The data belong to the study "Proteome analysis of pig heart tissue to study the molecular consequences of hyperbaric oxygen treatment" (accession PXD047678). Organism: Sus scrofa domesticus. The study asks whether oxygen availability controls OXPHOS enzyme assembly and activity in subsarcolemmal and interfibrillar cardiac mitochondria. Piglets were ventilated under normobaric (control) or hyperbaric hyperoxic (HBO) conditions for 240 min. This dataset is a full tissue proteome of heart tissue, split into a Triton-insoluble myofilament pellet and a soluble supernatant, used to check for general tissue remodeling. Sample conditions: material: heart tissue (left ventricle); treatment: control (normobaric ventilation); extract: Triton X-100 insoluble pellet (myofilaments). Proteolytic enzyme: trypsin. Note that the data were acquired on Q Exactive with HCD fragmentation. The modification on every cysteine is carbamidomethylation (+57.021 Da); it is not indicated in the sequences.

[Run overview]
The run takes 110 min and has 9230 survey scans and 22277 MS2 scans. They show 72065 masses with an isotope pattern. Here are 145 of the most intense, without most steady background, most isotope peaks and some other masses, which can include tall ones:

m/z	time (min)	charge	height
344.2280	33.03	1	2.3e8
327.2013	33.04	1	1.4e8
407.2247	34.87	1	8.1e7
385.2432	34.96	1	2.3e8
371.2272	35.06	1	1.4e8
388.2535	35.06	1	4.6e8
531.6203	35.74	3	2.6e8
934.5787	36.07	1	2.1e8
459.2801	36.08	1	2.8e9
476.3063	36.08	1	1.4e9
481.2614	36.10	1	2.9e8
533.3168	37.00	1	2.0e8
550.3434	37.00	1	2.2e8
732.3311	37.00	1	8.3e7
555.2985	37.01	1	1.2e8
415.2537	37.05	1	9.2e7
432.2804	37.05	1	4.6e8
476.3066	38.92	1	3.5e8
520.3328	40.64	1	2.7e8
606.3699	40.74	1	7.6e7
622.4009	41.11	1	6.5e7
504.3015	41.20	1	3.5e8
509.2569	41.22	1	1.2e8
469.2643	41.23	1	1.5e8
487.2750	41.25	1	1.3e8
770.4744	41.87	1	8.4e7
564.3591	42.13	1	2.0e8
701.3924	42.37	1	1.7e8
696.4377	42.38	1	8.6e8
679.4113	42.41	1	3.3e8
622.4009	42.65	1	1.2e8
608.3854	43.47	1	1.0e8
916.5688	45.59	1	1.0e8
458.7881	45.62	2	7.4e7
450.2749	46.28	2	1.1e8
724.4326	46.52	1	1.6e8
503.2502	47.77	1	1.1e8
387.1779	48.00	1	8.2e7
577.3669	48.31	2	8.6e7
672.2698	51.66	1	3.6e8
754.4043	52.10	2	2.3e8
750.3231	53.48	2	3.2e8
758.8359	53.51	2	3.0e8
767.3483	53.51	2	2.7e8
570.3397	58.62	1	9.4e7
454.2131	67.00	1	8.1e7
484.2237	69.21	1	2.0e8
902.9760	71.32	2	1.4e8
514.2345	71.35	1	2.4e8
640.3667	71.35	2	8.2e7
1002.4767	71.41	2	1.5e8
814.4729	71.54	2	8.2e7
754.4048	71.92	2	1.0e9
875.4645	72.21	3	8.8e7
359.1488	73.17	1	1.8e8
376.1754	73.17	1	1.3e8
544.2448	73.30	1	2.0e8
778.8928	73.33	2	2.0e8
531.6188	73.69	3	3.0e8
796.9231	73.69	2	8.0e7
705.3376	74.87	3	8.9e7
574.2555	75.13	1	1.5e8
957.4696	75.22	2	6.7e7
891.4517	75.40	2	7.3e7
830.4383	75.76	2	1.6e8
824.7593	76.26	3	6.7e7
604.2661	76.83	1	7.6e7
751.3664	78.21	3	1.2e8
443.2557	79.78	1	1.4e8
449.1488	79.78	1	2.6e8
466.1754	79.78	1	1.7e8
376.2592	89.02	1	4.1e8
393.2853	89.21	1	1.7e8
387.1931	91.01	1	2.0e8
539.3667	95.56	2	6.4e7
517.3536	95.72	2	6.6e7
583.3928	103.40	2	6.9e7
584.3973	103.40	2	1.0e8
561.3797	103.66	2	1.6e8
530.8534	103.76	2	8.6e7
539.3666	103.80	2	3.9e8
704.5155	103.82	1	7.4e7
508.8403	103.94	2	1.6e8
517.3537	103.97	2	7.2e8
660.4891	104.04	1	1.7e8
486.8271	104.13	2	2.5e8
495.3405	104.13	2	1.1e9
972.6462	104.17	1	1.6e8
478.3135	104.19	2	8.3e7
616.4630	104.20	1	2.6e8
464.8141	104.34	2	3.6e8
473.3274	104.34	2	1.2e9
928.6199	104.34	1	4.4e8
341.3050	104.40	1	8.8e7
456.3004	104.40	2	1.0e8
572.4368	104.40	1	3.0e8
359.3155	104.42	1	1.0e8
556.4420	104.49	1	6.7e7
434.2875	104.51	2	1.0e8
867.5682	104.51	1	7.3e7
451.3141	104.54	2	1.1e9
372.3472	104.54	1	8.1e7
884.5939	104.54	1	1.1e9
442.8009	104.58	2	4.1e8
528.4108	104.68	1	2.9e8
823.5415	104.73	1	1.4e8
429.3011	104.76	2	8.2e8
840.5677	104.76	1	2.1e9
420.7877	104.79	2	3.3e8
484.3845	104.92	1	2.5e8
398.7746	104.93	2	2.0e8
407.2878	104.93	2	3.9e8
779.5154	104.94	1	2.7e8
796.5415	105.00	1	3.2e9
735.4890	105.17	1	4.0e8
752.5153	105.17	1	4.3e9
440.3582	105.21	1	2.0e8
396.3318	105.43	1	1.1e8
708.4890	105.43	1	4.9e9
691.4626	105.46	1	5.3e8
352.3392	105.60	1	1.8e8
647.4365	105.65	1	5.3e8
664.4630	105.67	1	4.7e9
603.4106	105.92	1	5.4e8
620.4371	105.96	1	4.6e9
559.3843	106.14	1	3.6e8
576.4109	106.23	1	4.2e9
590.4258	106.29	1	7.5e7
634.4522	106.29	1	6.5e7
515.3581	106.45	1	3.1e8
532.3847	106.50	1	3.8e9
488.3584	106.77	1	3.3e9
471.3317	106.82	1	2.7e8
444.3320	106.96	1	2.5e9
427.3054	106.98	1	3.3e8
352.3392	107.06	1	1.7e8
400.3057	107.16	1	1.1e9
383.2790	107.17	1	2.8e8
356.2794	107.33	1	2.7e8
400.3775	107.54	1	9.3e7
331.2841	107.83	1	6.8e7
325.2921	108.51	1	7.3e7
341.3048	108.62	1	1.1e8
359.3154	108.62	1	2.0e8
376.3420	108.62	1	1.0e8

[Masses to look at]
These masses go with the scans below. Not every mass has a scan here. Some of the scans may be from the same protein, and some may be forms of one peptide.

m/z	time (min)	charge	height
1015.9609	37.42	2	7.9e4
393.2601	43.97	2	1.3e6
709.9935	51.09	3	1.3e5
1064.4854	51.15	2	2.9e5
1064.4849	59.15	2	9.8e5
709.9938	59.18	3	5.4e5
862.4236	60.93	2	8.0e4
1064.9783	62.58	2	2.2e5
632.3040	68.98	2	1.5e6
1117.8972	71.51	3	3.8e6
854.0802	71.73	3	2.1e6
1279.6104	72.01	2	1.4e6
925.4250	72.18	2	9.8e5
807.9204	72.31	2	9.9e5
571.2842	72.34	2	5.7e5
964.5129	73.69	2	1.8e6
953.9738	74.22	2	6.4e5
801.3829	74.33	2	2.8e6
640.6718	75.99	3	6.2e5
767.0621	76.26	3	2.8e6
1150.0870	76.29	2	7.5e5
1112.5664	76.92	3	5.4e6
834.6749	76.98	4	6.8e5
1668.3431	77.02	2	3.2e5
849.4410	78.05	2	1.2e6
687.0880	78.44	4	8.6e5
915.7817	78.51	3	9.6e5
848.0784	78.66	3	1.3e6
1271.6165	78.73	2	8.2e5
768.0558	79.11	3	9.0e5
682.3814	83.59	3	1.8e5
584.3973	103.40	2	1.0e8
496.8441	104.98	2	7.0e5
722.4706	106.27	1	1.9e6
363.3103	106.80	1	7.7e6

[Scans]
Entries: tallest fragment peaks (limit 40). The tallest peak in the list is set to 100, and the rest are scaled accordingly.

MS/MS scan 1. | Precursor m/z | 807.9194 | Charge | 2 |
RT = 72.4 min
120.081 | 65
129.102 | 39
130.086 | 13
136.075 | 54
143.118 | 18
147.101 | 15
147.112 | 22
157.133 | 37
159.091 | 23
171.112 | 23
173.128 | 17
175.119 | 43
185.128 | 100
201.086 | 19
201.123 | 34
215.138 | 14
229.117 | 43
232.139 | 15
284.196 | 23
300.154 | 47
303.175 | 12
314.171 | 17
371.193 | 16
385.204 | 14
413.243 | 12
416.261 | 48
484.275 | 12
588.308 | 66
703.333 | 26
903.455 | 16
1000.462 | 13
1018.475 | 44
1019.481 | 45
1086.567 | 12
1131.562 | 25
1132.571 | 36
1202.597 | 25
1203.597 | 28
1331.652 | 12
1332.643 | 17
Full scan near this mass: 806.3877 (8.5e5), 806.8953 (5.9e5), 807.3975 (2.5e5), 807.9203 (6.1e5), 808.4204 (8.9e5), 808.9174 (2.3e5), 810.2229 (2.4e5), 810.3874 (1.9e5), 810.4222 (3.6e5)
Fragment ions:
175.12  y1
232.14  y2
303.18  y3
416.26  y4
588.31  y6
703.33  y7
903.46  y9
1018.48  y10
1131.56  y11
1202.60  y12
1331.65  y13
185.13  b2
284.20  b3
413.24  b4
484.28  b5
1000.46  y10-H2O
157.13  a2
143.12  AV-CO internal
171.11  AV internal
173.13  SL-CO internal
201.09  EA internal
201.12  SL internal
229.12  VE internal
300.15  AVE internal
314.17  EAL internal
371.19  AVEA internal
1019.48  y10 13C
1203.60  y12 13C
1332.64  y13 13C
Top hit: LAVEALS[Formyl]SLDGDLAGR (85%)

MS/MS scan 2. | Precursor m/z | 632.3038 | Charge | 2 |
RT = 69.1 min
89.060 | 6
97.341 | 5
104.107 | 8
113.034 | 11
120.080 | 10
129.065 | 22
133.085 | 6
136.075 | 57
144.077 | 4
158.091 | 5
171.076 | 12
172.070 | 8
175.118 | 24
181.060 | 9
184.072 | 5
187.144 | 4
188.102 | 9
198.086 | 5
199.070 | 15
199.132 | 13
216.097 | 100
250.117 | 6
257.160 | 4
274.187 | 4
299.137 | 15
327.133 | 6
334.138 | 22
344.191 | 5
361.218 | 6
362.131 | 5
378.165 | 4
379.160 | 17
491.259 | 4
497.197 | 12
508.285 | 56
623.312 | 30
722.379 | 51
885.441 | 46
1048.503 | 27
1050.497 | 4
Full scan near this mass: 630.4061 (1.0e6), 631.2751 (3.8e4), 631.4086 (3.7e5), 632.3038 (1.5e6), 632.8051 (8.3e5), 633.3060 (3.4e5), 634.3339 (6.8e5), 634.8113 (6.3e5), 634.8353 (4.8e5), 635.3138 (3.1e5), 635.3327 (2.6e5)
Fragment ions:
175.12  y1
274.19  y2
361.22  y3
508.29  y4
623.31  y5
722.38  y6
885.44  y7
1048.50  y8
216.10  b2
379.16  b3
158.09  y1-NH3
257.16  y2-NH3
344.19  y3-NH3
491.26  y4-NH3
198.09  b2-H2O
199.07  b2-NH3
362.13  b3-NH3
188.10  a2
299.14  YY-CO internal
327.13  YY internal
378.17  YVD internal
120.08  imm. F
136.08  imm. Y
Top hit: TNYYVDFSVR (99%)

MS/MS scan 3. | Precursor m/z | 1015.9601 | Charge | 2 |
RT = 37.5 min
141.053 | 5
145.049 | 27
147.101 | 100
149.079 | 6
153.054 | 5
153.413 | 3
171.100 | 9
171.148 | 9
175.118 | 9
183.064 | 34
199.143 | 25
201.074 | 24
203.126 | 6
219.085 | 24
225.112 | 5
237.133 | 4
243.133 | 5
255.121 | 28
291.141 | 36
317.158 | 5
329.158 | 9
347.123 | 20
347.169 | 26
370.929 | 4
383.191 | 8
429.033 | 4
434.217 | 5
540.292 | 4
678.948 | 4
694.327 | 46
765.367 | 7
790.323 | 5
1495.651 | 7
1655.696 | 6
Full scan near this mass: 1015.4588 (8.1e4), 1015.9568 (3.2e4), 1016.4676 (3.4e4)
Fragment ions:
175.12  y1
434.22  y3
694.33  y5
765.37  y6
199.14  b2
171.15  a2
Top hit: VVLCGGTESM[Oxidation]SQAPYCVR as its M+1 isotope (90%)

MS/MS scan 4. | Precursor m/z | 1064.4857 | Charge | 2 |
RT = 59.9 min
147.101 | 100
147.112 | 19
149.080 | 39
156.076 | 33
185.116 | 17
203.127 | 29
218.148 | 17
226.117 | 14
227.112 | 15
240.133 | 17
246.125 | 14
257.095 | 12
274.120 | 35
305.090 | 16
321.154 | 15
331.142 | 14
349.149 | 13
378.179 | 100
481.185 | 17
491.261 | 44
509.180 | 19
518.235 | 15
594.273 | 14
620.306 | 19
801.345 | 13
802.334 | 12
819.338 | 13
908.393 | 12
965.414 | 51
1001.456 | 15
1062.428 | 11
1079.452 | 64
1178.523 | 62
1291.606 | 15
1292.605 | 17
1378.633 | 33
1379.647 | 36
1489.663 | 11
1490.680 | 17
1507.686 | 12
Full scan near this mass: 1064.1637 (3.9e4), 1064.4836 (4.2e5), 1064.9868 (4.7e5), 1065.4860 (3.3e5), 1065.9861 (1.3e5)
Fragment ions:
147.11  y1
218.15  y2
378.18  y3
491.26  y4
620.31  y5
908.39  y7
965.41  y8
1079.45  y9
1178.52  y10
1291.61  y11
1378.63  y12
274.12  b2
331.14  b3
1062.43  y9-NH3
1489.66  y13-NH3
819.34  b8-H2O
246.13  a2
305.09  CGS internal
349.15  GSGF internal
1292.61  y11 13C
1379.65  y12 13C
Top hit: LCGSGFQSIVNGCQEICAK (99%)

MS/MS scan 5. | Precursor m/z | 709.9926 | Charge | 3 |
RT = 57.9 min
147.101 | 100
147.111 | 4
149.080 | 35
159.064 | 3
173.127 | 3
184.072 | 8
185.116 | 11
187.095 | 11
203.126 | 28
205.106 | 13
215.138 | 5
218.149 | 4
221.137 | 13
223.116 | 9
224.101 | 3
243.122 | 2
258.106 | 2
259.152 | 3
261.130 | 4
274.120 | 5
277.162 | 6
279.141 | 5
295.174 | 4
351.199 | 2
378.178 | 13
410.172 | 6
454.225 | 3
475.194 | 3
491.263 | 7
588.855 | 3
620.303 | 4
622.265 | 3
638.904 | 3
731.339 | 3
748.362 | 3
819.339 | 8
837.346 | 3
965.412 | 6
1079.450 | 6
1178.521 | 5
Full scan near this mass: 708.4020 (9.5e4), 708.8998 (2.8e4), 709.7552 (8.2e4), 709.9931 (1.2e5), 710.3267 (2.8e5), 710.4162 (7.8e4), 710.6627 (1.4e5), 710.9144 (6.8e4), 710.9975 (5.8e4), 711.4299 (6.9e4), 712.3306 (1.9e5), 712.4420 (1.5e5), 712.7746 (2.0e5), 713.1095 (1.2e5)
Same neutral mass as scan 4, in a different charge state, but 2 min earlier. Shared peaks include scan 4's y1, y2, y3, y4, y5, y8, y9 and y10.
Fragment ions:
147.11  y1
218.15  y2
378.18  y3
491.26  y4
620.30  y5
748.36  y6
965.41  y8
1079.45  y9
1178.52  y10
274.12  b2
475.19  b5
622.27  b6
837.35  b8
731.34  y6-NH3
819.34  b8-H2O
Top hit: LCGSGFQSIVNGCQEICAK (99%)

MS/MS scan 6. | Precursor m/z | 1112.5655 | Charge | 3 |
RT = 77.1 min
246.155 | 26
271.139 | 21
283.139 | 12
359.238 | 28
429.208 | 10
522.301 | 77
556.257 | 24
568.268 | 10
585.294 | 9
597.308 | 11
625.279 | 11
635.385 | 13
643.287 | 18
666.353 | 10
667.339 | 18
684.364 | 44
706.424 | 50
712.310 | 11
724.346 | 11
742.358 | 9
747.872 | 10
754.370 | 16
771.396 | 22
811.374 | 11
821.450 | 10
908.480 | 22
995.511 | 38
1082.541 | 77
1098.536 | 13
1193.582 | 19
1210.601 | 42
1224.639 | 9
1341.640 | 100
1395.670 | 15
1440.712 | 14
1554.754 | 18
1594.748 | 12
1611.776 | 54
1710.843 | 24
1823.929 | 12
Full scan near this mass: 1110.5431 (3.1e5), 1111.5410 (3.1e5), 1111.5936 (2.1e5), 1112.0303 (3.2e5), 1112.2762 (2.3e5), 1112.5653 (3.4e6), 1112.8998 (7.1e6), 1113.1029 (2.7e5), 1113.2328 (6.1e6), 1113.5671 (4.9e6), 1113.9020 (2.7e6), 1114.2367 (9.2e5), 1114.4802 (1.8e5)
Fragment ions:
246.16  y2
359.24  y3
522.30  y4
635.39  y5
706.42  y6
821.45  y7
908.48  y8
995.51  y9
1082.54  y10
1210.60  y11
1341.64  y12
1440.71  y13
1554.75  y14
1611.78  y15
1710.84  y16
1823.93  y17
585.29  b7
684.36  b8
771.40  b9
1098.54  b12
1193.58  y11-NH3
1594.75  y15-NH3
568.27  b7-NH3
666.35  b8-H2O
667.34  b8-NH3
754.37  b9-NH3
1395.67  b15-H2O
271.14  GNV internal
556.26  PETID internal
643.29  PETIDS internal
Top hit: AALSAGNVSPETIDSVIVGNVMQSSSDAIYLAR (99%)

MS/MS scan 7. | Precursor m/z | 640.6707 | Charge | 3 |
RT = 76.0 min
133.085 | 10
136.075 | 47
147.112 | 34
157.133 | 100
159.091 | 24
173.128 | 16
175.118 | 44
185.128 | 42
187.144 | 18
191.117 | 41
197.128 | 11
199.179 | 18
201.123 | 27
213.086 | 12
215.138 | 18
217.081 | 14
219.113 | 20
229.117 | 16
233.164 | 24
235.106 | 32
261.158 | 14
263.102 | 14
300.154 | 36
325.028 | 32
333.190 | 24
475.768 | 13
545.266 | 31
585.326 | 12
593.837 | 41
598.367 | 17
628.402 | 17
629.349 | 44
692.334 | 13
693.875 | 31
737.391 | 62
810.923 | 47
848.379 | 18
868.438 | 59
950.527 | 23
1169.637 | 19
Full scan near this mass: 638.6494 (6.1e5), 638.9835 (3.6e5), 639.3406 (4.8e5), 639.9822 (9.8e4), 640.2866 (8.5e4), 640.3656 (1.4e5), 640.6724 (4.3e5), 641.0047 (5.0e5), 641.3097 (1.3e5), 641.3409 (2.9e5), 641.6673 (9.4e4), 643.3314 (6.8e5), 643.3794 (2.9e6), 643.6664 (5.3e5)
Fragment ions:
175.12  y1
598.37  y5
593.84  y10++
629.35  y11++
693.88  y12++
737.39  y13++
810.92  y14++
868.44  y15++
185.13  b2
300.15  b3
1169.64  y10-NH3
585.33  y10-NH3++
157.13  a2
201.12  LD-CO internal
217.08  SE internal
229.12  LD internal
235.11  FS internal
263.10  DF internal
Top hit: ALDFSEAPSFTRPLVNR (99%)

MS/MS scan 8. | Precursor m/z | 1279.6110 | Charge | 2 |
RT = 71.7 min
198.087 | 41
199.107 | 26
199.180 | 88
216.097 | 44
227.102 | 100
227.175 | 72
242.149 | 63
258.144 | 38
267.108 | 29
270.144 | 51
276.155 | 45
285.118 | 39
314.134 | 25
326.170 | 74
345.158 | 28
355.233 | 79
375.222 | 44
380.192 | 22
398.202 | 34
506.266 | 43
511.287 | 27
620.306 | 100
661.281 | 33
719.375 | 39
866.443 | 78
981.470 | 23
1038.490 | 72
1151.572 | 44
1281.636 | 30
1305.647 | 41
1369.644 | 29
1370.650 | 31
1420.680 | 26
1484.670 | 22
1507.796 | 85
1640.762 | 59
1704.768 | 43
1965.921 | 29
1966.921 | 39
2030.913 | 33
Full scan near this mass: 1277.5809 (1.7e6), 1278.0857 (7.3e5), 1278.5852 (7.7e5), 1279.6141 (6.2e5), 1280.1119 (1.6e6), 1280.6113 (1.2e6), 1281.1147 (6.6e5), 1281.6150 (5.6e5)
Fragment ions:
276.16  y2
375.22  y3
506.27  y4
620.31  y5
719.38  y6
866.44  y7
981.47  y8
1038.49  y9
1151.57  y10
1369.64  y12
1484.67  y13
1704.77  y15
227.18  b2
355.23  b3
258.14  y2-H2O
1305.65  y12-CH4SO
1420.68  y13-CH4SO
1640.76  y15-CH4SO
1965.92  y18-CH4SO
511.29  b5-H2O
199.18  a2
198.09  QS-H2O internal
199.11  PE-CO internal
216.10  QS internal
227.10  PE internal
242.15  LQ internal
314.13  SPE internal
326.17  PEV internal
345.16  VNM internal
661.28  PEVGYD internal
1370.65  y12 13C
1966.92  y18-CH4SO 13C
Top hit: ILQSSPEVGYDAM[Oxidation]LGDFVNMVEK (99%)

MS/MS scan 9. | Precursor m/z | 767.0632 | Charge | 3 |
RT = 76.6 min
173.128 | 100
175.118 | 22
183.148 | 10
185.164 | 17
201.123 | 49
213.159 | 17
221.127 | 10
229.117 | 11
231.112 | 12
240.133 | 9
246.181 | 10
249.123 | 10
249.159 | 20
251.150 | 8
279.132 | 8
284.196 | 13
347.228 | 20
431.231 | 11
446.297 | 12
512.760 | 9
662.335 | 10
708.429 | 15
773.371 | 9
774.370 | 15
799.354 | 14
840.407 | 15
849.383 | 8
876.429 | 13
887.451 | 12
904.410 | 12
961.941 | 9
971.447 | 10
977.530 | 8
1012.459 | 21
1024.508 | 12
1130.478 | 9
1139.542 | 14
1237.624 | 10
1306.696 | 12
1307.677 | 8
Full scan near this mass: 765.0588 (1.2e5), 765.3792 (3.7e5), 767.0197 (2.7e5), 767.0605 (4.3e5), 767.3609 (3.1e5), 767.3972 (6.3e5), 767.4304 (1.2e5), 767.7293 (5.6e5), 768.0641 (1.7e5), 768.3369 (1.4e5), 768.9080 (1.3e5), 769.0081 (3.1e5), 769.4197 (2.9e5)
Fragment ions:
246.18  y2
347.23  y3
446.30  y4
708.43  y6
1237.62  y11
876.43  y16++
201.12  b2
431.23  b4-H2O
173.13  a2
Top hit: SIFTVEGAEKEDEGVYVVTVK (90%)

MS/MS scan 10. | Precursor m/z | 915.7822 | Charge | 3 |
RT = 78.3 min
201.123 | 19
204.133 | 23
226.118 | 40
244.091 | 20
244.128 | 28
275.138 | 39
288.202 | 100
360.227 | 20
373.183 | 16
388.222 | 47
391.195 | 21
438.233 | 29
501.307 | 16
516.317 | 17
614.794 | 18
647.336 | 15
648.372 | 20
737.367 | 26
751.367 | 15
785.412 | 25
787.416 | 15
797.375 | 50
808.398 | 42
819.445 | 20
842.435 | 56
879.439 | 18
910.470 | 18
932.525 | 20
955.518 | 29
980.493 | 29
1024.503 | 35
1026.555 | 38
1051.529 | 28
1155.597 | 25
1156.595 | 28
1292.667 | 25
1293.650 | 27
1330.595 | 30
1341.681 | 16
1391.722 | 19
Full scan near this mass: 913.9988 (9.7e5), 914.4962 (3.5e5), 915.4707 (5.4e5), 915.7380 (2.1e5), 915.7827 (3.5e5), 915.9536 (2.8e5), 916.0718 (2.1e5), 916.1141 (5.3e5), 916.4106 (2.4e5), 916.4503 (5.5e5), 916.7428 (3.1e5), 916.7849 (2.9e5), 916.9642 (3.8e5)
Fragment ions:
288.20  y2
516.32  y4
785.41  y7
842.44  y8
955.52  y9
1026.56  y10
1155.60  y11
1391.72  y13
244.13  b2
391.20  b3
226.12  b2-H2O
373.18  b3-H2O
1156.60  y11 13C
Top hit: DKFDSCNFNLIVHEAIGPGDLDLR (90%)

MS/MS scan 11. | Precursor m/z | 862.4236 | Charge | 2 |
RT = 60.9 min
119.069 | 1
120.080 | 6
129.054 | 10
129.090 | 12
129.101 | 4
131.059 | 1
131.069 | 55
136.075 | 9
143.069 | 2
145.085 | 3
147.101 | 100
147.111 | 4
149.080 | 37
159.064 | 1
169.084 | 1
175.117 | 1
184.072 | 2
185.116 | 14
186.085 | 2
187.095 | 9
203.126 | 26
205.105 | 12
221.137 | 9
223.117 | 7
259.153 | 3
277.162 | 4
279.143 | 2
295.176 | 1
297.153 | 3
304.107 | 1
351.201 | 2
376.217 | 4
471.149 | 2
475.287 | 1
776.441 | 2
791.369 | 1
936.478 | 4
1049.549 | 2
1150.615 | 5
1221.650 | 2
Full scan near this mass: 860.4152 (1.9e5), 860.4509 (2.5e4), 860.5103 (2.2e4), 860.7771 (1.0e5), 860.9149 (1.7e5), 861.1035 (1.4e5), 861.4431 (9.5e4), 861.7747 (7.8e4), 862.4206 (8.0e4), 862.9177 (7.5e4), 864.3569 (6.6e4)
Fragment ions:
147.11  y1
376.22  y4
475.29  y5
776.44  y8
936.48  y9
1049.55  y10
1150.62  y11
1221.65  y12
129.10  y1-H2O
Top hit: ADMGGAATICSTIVSAAK (90%)

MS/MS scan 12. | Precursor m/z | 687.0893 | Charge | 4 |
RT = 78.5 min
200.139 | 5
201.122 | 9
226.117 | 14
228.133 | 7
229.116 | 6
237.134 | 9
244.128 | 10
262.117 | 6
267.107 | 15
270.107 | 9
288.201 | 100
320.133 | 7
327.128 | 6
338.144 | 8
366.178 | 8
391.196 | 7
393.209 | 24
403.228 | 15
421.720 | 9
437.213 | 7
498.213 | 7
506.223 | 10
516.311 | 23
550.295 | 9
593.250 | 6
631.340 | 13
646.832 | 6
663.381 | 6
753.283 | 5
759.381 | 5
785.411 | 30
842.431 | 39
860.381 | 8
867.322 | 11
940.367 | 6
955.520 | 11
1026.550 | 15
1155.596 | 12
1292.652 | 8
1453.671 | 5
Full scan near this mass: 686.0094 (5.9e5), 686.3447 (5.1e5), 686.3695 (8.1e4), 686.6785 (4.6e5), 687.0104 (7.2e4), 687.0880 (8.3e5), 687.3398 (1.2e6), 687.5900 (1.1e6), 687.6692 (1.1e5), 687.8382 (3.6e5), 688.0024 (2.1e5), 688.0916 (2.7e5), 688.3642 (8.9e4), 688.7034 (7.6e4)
Same neutral mass as scan 10, at another charge and at about the same time. Recurring here: scan 10's b3, y2, y4, y7, y8, y9, y10 and y11.
Fragment ions:
288.20  y2
403.23  y3
516.31  y4
631.34  y5
785.41  y7
393.21  y7++
842.43  y8
421.72  y8++
955.52  y9
1026.55  y10
1155.60  y11
1292.65  y12
646.83  y12++
244.13  b2
391.20  b3
506.22  b4
593.25  b5
753.28  b6
867.32  b7
1453.67  b12
860.38  b14++
226.12  b2-H2O
200.14  NL-CO internal
201.12  DL-CO internal
228.13  NL internal
229.12  DL internal
237.13  VH internal
262.12  NF internal
267.11  HE internal
270.11  PGD internal
320.13  HEA-H2O internal
327.13  GPGD internal
338.14  HEA internal
366.18  VHE internal
437.21  VHEA internal
498.21  PGDLD internal
Top hit: DKFDSCNFNLIVHEAIGPGDLDLR (99%)

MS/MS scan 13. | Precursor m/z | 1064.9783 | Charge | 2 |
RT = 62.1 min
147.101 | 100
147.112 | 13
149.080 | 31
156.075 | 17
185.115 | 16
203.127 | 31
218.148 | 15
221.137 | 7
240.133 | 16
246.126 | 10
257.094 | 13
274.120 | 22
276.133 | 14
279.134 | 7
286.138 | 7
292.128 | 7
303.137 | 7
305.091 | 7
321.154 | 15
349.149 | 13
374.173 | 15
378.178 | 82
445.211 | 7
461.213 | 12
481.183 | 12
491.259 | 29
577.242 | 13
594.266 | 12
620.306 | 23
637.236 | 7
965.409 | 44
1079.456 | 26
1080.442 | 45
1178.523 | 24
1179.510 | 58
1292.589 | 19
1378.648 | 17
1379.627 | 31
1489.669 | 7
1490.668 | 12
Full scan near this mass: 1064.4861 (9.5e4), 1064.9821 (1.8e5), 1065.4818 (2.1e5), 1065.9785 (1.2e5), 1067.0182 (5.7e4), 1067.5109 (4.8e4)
Compared with scan 4, the neutral mass is about 0.99 Da heavier. The peaks in common include that scan's b2, y1, y2, y3, y4, y5 and y8. Moved by the same mass: that scan's y9 to 1080.44, y10 to 1179.51, y11 to 1292.59, y12 to 1379.63.
Fragment ions:
147.11  y1
218.15  y2
378.18  y3
491.26  y4
620.31  y5
965.41  y8
1080.44  y9
1179.51  y10
1292.59  y11
1379.63  y12
274.12  b2
1489.67  y13-H2O
1490.67  y13-NH3
246.13  a2
276.13  FQ internal
292.13  SGF internal
305.09  CGS internal
349.15  GSGF internal
Top hit: LCGSGFQSIVN[Deamidated]GCQEICAK (98%)

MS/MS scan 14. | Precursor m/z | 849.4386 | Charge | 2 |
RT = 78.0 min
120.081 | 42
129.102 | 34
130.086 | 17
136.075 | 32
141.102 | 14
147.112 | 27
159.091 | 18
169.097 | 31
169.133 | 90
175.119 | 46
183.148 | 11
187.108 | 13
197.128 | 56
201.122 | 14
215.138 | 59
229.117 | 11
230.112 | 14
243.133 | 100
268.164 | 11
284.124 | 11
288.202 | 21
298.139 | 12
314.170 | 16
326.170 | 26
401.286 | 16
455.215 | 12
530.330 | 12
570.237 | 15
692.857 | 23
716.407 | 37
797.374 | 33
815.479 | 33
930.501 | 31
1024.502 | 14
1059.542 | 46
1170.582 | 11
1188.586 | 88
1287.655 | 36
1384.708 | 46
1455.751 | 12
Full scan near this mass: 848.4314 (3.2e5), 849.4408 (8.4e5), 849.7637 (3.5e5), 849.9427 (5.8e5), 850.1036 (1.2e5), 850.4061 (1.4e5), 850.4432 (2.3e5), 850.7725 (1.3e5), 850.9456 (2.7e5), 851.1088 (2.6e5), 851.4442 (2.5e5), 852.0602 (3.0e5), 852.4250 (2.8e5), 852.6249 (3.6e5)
Fragment ions:
175.12  y1
288.20  y2
401.29  y3
530.33  y4
716.41  y5
815.48  y6
930.50  y7
1059.54  y8
1188.59  y9
1287.66  y10
1384.71  y11
692.86  y11++
1455.75  y12
243.13  b2
314.17  b3
1170.58  y9-H2O
215.14  a2
141.10  AP-CO internal
169.10  AP internal
169.13  PV-CO internal
197.13  PV internal
201.12  VE-CO internal
229.12  VE internal
268.16  APV internal
298.14  EAP internal
326.17  PVE internal
455.22  PVEE internal
570.24  PVEED internal
159.09  imm. W
Top hit: LEAPVEEDVWEILR (99%)

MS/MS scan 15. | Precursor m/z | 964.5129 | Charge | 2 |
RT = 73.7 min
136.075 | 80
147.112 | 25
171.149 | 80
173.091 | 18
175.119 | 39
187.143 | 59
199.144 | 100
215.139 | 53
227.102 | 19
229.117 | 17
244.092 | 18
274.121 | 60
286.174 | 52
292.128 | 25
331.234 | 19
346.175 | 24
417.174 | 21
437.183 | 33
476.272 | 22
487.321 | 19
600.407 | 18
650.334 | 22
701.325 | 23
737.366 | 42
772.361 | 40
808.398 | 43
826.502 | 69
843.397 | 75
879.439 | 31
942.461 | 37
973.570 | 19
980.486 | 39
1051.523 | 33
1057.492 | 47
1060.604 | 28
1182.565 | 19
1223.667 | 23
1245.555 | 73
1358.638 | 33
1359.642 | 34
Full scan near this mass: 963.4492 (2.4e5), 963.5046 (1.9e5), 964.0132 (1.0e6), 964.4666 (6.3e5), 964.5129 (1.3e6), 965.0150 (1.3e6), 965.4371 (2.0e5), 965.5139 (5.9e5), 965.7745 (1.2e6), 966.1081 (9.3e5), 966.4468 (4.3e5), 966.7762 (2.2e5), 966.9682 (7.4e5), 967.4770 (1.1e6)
Fragment ions:
147.11  y1
331.23  y3
487.32  y5
600.41  y6
826.50  y8
973.57  y9
1060.60  y10
1223.67  y11
215.14  b2
286.17  b3
187.14  a2
292.13  AGY internal
136.08  imm. Y
Top hit: TLAAGYQYSFPELGVALK (99%)

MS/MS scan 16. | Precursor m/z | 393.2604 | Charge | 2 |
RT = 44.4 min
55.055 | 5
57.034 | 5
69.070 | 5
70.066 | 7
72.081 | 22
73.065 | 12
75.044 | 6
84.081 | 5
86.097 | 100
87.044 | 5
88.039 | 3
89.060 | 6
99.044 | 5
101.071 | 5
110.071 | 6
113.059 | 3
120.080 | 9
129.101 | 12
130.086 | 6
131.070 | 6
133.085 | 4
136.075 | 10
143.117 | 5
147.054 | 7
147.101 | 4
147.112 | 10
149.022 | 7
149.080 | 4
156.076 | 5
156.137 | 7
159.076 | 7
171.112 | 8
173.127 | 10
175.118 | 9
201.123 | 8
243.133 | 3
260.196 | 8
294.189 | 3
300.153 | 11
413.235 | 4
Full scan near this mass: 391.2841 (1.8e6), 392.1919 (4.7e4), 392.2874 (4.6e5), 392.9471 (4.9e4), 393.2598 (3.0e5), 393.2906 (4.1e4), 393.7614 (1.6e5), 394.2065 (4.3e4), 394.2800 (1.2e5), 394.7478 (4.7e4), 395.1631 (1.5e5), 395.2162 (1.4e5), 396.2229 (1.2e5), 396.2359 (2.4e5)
Fragment ions:
147.11  y1
260.20  y2
171.11  b2
413.24  b4
129.10  y1-H2O
130.09  y1-NH3
143.12  a2
300.15  GLE internal
84.08  imm. K-NH3
86.10  imm. L/I
Top hit: IGLEIIK (90%)

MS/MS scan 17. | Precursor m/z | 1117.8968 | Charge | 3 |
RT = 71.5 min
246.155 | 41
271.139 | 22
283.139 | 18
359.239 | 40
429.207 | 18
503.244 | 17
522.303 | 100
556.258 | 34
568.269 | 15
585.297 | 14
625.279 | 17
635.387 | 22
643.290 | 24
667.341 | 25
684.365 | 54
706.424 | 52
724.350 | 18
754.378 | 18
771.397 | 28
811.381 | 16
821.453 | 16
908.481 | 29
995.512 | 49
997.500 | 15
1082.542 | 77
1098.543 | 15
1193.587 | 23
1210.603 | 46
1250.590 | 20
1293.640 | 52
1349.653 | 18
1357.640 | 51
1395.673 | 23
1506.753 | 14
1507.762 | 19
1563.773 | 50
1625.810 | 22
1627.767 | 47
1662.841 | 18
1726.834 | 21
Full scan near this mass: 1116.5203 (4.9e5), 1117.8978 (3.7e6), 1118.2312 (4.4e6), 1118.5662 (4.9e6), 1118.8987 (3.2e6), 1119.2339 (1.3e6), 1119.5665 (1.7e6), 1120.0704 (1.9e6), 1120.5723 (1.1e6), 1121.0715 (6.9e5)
Against scan 6, the neutral mass is about 15.99 Da heavier. Recurring here: that scan's y4, y5, y6, y7, y8, y9, y10 and y11. Shifted by that mass: scan 6's y12 to 1357.64, y15 to 1627.77, y16 to 1726.83.
Fragment ions:
246.16  y2
359.24  y3
522.30  y4
635.39  y5
706.42  y6
821.45  y7
908.48  y8
995.51  y9
1082.54  y10
1210.60  y11
1357.64  y12
1627.77  y15
1726.83  y16
585.30  b7
684.37  b8
771.40  b9
997.50  b11
1098.54  b12
1193.59  y11-NH3
1293.64  y12-CH4SO
1506.75  y14-CH4SO
1563.77  y15-CH4SO
1662.84  y16-CH4SO
568.27  b7-NH3
667.34  b8-NH3
754.38  b9-NH3
1395.67  b15-H2O
271.14  GNV internal
556.26  PETID internal
643.29  PETIDS internal
1507.76  y14-CH4SO 13C
Top hit: AALSAGNVSPETIDSVIVGNVM[Oxidation]QSSSDAIYLAR (99%)

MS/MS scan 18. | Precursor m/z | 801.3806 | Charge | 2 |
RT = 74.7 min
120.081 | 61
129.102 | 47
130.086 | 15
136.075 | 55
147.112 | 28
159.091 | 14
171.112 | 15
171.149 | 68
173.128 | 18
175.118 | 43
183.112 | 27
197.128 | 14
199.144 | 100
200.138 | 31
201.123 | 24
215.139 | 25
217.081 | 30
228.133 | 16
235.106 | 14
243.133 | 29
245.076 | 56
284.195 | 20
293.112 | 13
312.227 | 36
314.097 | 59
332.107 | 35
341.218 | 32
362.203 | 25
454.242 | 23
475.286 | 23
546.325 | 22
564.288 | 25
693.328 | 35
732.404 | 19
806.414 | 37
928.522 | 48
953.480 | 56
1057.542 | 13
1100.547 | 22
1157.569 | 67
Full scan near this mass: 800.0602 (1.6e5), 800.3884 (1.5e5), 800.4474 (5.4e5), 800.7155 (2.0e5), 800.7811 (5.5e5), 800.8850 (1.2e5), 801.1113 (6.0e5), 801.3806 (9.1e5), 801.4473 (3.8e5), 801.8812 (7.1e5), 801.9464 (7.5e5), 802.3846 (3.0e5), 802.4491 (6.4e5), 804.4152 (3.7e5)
Fragment ions:
175.12  y1
564.29  y4
693.33  y5
806.41  y6
953.48  y7
1100.55  y8
1157.57  y9
245.08  b2
332.11  b3
314.10  b3-H2O
217.08  a2
120.08  imm. F
Top hit: DESLGFFIENQFR (99%)

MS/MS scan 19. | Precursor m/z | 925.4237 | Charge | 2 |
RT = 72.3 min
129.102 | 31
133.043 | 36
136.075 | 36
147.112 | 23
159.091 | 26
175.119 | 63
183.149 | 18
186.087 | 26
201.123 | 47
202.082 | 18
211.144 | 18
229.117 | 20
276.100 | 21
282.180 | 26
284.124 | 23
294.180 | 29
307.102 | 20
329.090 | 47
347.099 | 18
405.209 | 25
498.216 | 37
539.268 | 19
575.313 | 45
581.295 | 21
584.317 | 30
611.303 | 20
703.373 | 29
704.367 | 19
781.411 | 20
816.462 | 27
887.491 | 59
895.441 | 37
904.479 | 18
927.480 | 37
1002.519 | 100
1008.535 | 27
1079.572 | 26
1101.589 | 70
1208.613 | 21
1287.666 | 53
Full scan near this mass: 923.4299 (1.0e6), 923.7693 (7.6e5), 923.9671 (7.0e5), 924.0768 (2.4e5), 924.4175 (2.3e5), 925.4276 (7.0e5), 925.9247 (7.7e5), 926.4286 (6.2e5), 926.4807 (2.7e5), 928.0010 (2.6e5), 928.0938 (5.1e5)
Fragment ions:
175.12  y1
405.21  y3
575.31  y5
703.37  y6
816.46  y7
887.49  y8
1002.52  y9
1101.59  y10
1287.67  y11
347.10  b3
329.09  b3-H2O
186.09  QG internal
133.04  imm. C(cam)
159.09  imm. W
Top hit: EGCSEWVDALQGLTER (99%)

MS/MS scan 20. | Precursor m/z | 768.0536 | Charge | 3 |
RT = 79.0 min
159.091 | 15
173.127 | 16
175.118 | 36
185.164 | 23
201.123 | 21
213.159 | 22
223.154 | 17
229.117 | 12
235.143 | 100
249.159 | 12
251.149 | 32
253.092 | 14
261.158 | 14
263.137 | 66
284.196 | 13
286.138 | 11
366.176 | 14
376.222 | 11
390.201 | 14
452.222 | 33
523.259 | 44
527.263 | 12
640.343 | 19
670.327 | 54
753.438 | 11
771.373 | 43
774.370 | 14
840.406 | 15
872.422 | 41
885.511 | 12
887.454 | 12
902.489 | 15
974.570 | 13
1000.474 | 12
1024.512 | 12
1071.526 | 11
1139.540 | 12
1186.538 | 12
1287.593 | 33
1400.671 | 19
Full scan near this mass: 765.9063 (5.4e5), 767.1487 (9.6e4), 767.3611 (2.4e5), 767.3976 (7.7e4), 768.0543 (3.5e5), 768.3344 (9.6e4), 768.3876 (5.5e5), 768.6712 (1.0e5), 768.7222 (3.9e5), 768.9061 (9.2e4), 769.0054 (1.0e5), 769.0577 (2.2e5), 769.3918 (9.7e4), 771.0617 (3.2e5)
Fragment ions:
175.12  y1
452.22  y4
523.26  y5
670.33  y6
771.37  y7
872.42  y8
1000.47  y9
1071.53  y10
1186.54  y11
1287.59  y12
1400.67  y13
263.14  b2
376.22  b3
527.26  y10-H2O++
235.14  a2
223.15  LH-CO internal
251.15  LH internal
261.16  LF internal
390.20  LFE internal
Top hit: VYLFELHITDAQTTFAGGYR (99%)

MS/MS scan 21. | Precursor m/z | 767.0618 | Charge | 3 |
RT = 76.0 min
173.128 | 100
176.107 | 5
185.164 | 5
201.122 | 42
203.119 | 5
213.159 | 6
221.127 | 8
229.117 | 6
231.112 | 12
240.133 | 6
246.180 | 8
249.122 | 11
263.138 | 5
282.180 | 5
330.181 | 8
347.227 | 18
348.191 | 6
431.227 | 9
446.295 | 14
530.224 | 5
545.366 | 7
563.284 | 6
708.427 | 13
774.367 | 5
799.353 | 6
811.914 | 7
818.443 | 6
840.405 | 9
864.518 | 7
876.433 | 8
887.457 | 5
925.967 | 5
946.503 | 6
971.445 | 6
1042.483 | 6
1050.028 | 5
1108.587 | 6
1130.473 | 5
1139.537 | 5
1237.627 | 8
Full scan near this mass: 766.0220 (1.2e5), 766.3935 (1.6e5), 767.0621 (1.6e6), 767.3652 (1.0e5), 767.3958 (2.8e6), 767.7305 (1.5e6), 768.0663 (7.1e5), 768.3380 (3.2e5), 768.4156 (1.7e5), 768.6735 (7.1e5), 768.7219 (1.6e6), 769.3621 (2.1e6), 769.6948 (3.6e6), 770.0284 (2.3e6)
Same precursor as scan 9. Shared peaks include scan 9's b2, y2, y3, y4, y6, y11 and y16++.
Fragment ions:
246.18  y2
347.23  y3
446.30  y4
545.37  y5
708.43  y6
864.52  y8
1108.59  y10
1237.63  y11
811.91  y15++
876.43  y16++
925.97  y17++
1050.03  y19++
201.12  b2
348.19  b3
330.18  b3-H2O
431.23  b4-H2O
173.13  a2
221.13  FT-CO internal
229.12  VE internal
231.11  FT-H2O internal
249.12  FT internal
263.14  VY internal
Top hit: SIFTVEGAEKEDEGVYVVTVK (99%)

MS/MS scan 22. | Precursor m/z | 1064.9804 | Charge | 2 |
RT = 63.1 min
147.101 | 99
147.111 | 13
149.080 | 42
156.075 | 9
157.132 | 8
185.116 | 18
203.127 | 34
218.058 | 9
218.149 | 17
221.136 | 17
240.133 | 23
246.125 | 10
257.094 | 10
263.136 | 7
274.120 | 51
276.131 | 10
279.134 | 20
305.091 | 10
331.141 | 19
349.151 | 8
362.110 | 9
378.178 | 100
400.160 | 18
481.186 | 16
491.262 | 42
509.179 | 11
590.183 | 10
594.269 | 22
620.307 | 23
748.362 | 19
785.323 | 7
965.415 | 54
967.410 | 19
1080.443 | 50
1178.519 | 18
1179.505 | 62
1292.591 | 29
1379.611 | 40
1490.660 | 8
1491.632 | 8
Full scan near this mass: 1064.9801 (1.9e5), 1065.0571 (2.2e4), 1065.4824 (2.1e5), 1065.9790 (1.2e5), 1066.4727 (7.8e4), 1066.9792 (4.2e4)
The same precursor as scan 13. The peaks in common include scan 13's y3, y4, y5, y8, y9, y10, y11 and y12.
Fragment ions:
147.11  y1
218.15  y2
378.18  y3
491.26  y4
620.31  y5
748.36  y6
965.42  y8
1080.44  y9
1179.51  y10
1292.59  y11
1379.61  y12
274.12  b2
331.14  b3
1490.66  y13-NH3
400.16  b4-H2O
1491.63  b14-H2O
246.13  a2
218.06  CG internal
276.13  FQ internal
305.09  CGS internal
349.15  GSGF internal
362.11  CGSG internal
Top hit: LCGSGFQSIVN[Deamidated]GCQEICAK (99%)

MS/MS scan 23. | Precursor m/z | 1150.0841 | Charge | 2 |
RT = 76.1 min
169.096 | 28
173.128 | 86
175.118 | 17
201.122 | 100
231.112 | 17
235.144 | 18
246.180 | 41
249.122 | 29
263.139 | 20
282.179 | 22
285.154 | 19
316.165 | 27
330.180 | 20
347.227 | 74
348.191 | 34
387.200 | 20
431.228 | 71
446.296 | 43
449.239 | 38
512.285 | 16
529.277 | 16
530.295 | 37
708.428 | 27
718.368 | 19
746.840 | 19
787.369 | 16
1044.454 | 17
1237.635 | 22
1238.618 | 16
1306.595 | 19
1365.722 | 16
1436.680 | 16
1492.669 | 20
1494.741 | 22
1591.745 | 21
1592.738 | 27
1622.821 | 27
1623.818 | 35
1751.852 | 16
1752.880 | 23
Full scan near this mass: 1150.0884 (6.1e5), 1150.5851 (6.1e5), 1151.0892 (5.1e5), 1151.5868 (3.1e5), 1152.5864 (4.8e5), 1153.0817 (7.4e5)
Same neutral mass as scan 21, in a different charge state and at about the same time. The peaks in common include scan 21's b2, b3, y2, y3, y4, y6 and y11.
Fragment ions:
246.18  y2
347.23  y3
446.30  y4
708.43  y6
1237.64  y11
1365.72  y12
1622.82  y15
1751.85  y16
201.12  b2
348.19  b3
449.24  b4
1306.60  b12
1492.67  b14
746.84  b14++
1591.75  b15
330.18  b3-H2O
431.23  b4-H2O
530.30  b5-H2O
787.37  b15-H2O++
173.13  a2
231.11  FT-H2O internal
235.14  VY-CO internal
249.12  FT internal
263.14  VY internal
1592.74  b15 13C
1623.82  y15 13C
Top hit: SIFTVEGAEKEDEGVYVVTVK (99%)

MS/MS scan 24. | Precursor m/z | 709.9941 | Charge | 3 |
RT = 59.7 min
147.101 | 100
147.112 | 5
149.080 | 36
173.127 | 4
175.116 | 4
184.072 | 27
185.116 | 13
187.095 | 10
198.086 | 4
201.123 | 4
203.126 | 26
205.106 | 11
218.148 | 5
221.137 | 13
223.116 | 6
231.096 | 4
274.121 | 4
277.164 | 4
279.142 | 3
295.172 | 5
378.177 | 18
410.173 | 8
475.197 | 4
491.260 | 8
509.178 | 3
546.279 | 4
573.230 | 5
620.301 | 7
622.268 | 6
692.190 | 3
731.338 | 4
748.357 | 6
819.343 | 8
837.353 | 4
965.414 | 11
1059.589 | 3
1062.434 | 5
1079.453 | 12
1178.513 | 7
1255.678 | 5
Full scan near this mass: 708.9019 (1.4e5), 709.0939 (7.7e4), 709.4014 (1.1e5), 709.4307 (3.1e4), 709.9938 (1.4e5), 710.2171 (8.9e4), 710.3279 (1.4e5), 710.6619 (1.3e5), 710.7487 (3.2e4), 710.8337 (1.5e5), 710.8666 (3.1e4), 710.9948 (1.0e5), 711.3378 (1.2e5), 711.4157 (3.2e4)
The same neutral mass as scan 4, in a different charge state and at about the same time. Shared peaks include that scan's y1, y2, y3, y4, y5, y8, y9 and y10.
Fragment ions:
147.11  y1
218.15  y2
378.18  y3
491.26  y4
620.30  y5
748.36  y6
965.41  y8
1079.45  y9
1178.51  y10
274.12  b2
475.20  b5
622.27  b6
837.35  b8
201.12  y2-NH3
731.34  y6-NH3
1062.43  y9-NH3
819.34  b8-H2O
Top hit: LCGSGFQSIVNGCQEICAK (99%)

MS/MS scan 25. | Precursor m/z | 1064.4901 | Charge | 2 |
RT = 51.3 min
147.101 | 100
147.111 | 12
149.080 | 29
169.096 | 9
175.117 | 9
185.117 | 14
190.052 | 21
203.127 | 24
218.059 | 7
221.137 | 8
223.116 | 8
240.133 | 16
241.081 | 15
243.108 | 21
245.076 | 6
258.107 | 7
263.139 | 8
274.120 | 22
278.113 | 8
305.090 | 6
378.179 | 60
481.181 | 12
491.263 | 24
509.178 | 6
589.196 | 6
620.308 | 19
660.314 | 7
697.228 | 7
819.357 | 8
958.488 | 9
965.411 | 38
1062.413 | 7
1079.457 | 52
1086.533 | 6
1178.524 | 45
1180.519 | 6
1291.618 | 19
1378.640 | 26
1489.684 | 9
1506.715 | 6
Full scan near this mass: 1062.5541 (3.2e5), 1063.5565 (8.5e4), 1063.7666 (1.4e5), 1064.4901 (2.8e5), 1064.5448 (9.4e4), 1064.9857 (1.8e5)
Same neutral mass as scan 24, at another charge, but 8 min earlier. Shared peaks include scan 24's b2, y1, y3, y4, y5, y8, y9 and y10.
Fragment ions:
147.11  y1
378.18  y3
491.26  y4
620.31  y5
965.41  y8
1079.46  y9
1178.52  y10
1291.62  y11
1378.64  y12
1506.72  y13
274.12  b2
1489.68  y13-NH3
819.36  b8-H2O
218.06  CG internal
258.11  QE internal
305.09  CGS internal
Top hit: LCGSGFQSIVNGCQEICAK (99%)

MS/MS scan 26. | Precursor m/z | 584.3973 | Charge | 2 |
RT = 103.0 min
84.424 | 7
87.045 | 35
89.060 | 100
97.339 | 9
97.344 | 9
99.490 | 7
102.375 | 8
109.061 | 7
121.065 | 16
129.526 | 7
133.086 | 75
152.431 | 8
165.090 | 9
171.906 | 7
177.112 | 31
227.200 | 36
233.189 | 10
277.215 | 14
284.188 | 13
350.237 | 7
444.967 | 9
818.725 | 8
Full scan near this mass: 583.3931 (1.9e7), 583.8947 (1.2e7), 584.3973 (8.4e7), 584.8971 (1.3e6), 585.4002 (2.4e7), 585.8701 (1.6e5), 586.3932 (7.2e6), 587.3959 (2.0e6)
Fragment ions: none made
Top hit: no confident match

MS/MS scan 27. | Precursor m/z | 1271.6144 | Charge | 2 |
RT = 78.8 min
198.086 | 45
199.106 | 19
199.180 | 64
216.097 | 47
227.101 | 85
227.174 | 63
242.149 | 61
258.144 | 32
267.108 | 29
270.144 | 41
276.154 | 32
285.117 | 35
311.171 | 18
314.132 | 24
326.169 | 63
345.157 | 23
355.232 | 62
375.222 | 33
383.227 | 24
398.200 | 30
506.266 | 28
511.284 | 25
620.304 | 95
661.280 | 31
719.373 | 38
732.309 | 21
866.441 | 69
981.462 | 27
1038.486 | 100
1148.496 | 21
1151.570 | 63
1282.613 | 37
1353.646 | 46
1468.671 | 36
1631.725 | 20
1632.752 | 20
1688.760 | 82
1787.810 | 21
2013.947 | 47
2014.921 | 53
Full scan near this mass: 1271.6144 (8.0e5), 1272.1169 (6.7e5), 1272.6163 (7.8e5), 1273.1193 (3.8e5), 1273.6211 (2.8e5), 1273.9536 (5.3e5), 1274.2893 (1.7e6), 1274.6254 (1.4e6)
Against scan 8, this peptide measures about 15.99 Da lighter. Shared peaks include that scan's y3, y4, y5, y6, y7, y8, y9 and y10. Moved by the same mass: scan 8's y12 to 1353.65, y13 to 1468.67, y15 to 1688.76.
Fragment ions:
276.15  y2
375.22  y3
506.27  y4
620.30  y5
719.37  y6
866.44  y7
981.46  y8
1038.49  y9
1151.57  y10
1282.61  y11
1353.65  y12
1468.67  y13
1631.73  y14
1688.76  y15
1787.81  y16
227.17  b2
355.23  b3
258.14  y2-H2O
511.28  b5-H2O
199.18  a2
198.09  QS-H2O internal
199.11  PE-CO internal
216.10  QS internal
227.10  PE internal
242.15  LQ internal
314.13  SPE internal
326.17  PEV internal
345.16  VNM internal
661.28  PEVGYD internal
Top hit: ILQSSPEVGYDAMLGDFVNMVEK (99%)

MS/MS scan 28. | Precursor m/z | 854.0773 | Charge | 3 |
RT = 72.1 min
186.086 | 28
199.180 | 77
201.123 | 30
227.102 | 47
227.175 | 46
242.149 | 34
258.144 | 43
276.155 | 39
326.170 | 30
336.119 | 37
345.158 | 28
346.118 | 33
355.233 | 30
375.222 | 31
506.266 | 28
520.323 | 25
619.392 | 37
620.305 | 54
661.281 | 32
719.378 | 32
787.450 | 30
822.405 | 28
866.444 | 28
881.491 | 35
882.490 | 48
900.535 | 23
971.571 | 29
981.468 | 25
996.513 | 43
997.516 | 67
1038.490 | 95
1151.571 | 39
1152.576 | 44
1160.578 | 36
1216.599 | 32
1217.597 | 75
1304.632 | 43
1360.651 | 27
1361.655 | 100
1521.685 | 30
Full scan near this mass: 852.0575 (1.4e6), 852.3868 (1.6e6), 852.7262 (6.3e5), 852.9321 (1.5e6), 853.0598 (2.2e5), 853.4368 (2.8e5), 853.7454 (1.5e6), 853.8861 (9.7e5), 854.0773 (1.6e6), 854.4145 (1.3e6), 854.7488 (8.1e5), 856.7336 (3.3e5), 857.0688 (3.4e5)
Fragment ions:
276.16  y2
375.22  y3
506.27  y4
620.31  y5
719.38  y6
866.44  y7
981.47  y8
1038.49  y9
1151.57  y10
227.18  b2
355.23  b3
258.14  y2-H2O
199.18  a2
326.17  PEV internal
336.12  GYD internal
345.16  VNM internal
661.28  PEVGYD internal
1152.58  y10 13C
Top hit: ILQSSPEVGYDAM[Oxidation]LGDFVNMVEK as its M+2 isotope (95%) / ILQSSP[Oxidation]EVGYDAMLGDFVNMVEK as its M+2 isotope (5%)
The site of the modification is ambiguous.

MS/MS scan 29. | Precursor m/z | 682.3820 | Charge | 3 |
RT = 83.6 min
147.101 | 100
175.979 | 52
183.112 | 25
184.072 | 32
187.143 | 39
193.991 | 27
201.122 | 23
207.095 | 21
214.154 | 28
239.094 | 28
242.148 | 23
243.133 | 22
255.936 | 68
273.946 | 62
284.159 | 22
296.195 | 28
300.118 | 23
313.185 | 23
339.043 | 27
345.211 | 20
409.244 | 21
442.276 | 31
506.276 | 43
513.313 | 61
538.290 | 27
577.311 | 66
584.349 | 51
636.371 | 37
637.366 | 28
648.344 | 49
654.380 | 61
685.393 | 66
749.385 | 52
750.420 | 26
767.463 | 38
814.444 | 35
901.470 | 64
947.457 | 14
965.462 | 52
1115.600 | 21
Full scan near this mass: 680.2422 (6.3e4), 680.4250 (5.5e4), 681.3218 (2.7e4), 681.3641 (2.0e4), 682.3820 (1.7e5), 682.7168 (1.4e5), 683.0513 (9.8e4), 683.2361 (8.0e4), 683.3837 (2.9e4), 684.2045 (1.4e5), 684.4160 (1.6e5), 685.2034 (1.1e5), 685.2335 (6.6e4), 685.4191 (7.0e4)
Fragment ions:
506.28  y4
577.31  y5
648.34  y6
749.39  y7
965.46  y9
242.15  b2
313.19  b3
654.38  b6
767.46  b7
442.28  y4-CH4SO
513.31  y5-CH4SO
584.35  y6-CH4SO
685.39  y7-CH4SO
901.47  y9-CH4SO
947.46  y9-H2O
1115.60  y11-CH4SO
409.24  b4-NH3
538.29  b5-NH3
636.37  b6-H2O
214.15  a2
Top hit: QLALEVIVTLSETAAAM[Oxidation]LR (99%)

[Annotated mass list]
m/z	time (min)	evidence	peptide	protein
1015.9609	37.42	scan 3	VVLCGGTESM[Oxidation]SQAPYCVR as its M+1 isotope	ACAA2
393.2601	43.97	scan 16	IGLEIIK	60 kDa heat shock protein, mitochondrial (F1SMZ7)
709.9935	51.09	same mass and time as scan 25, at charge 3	LCGSGFQSIVNGCQEICAK	ACAA2
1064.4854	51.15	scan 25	LCGSGFQSIVNGCQEICAK	ACAA2
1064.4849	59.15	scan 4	LCGSGFQSIVNGCQEICAK	ACAA2
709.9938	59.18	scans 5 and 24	LCGSGFQSIVNGCQEICAK	ACAA2
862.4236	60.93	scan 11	ADMGGAATICSTIVSAAK	LAP3
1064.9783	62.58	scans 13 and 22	LCGSGFQSIVN[Deamidated]GCQEICAK	ACAA2
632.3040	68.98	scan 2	TNYYVDFSVR	Histidine-rich glycoprotein (A0A8D1ISJ5)
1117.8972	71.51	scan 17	AALSAGNVSPETIDSVIVGNVM[Oxidation]QSSSDAIYLAR	ACAA2
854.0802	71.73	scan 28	ILQSSPEVGYDAM[Oxidation]LGDFVNMVEK as its M+2 isotope (site uncertain)	60 kDa heat shock protein, mitochondrial (F1SMZ7)
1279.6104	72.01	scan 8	ILQSSPEVGYDAM[Oxidation]LGDFVNMVEK	60 kDa heat shock protein, mitochondrial (F1SMZ7)
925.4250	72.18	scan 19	EGCSEWVDALQGLTER	Myosin-binding protein C, cardiac-type (A0A8D0VYE9)
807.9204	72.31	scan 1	LAVEALS[Formyl]SLDGDLAGR	CKB
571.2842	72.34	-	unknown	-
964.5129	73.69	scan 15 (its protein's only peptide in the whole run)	TLAAGYQYSFPELGVALK	Epimerase family protein SDR39U1 (A0A4X1STU7) (rests on one peptide)
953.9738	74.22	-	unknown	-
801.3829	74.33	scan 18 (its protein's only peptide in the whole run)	DESLGFFIENQFR	TFRC (rests on one peptide)
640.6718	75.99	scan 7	ALDFSEAPSFTRPLVNR	Myosin-binding protein C, cardiac-type (A0A8D0VYE9)
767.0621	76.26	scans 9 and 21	SIFTVEGAEKEDEGVYVVTVK	Myosin-binding protein C, cardiac-type (A0A8D0VYE9)
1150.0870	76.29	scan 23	SIFTVEGAEKEDEGVYVVTVK	Myosin-binding protein C, cardiac-type (A0A8D0VYE9)
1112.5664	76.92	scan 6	AALSAGNVSPETIDSVIVGNVMQSSSDAIYLAR	ACAA2
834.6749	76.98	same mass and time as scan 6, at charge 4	AALSAGNVSPETIDSVIVGNVMQSSSDAIYLAR	ACAA2
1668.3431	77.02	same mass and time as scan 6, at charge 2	AALSAGNVSPETIDSVIVGNVMQSSSDAIYLAR	ACAA2
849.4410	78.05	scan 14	LEAPVEEDVWEILR	Myosin-binding protein C, cardiac-type (A0A8D0VYE9)
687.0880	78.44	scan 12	DKFDSCNFNLIVHEAIGPGDLDLR	Myosin-binding protein C, cardiac-type (A0A8D0VYE9)
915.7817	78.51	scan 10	DKFDSCNFNLIVHEAIGPGDLDLR	Myosin-binding protein C, cardiac-type (A0A8D0VYE9)
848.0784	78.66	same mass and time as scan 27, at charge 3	ILQSSPEVGYDAMLGDFVNMVEK	60 kDa heat shock protein, mitochondrial (F1SMZ7)
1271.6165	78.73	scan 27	ILQSSPEVGYDAMLGDFVNMVEK	60 kDa heat shock protein, mitochondrial (F1SMZ7)
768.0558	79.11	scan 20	VYLFELHITDAQTTFAGGYR	Myosin-binding protein C, cardiac-type (A0A8D0VYE9)
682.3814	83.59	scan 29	QLALEVIVTLSETAAAM[Oxidation]LR	IPO5
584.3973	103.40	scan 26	unknown	-
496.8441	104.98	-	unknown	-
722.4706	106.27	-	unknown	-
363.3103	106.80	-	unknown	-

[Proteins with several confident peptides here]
- Scans 3, 4, 5, 6, 13, 17, 22, 24 and 25: 3 peptides of Acetyl-CoA acyltransferase 2 (ACAA2, A0A8D0NUH5). These scans cover residues 39-71, 91-109 and 113-130 of its 398 residues.
- Scans 7, 9, 10, 12, 14, 19, 20, 21 and 23: 6 peptides of Myosin-binding protein C, cardiac-type (A0A8D0VYE9). These scans cover residues 291-310, 317-340, 384-397, 916-936, 1093-1108 and 1356-1372 of its 1457 residues.
- Scans 8, 16, 27 and 28: 2 peptides of 60 kDa heat shock protein, mitochondrial (F1SMZ7). These scans cover residues 463-469 and 494-516 of its 573 residues.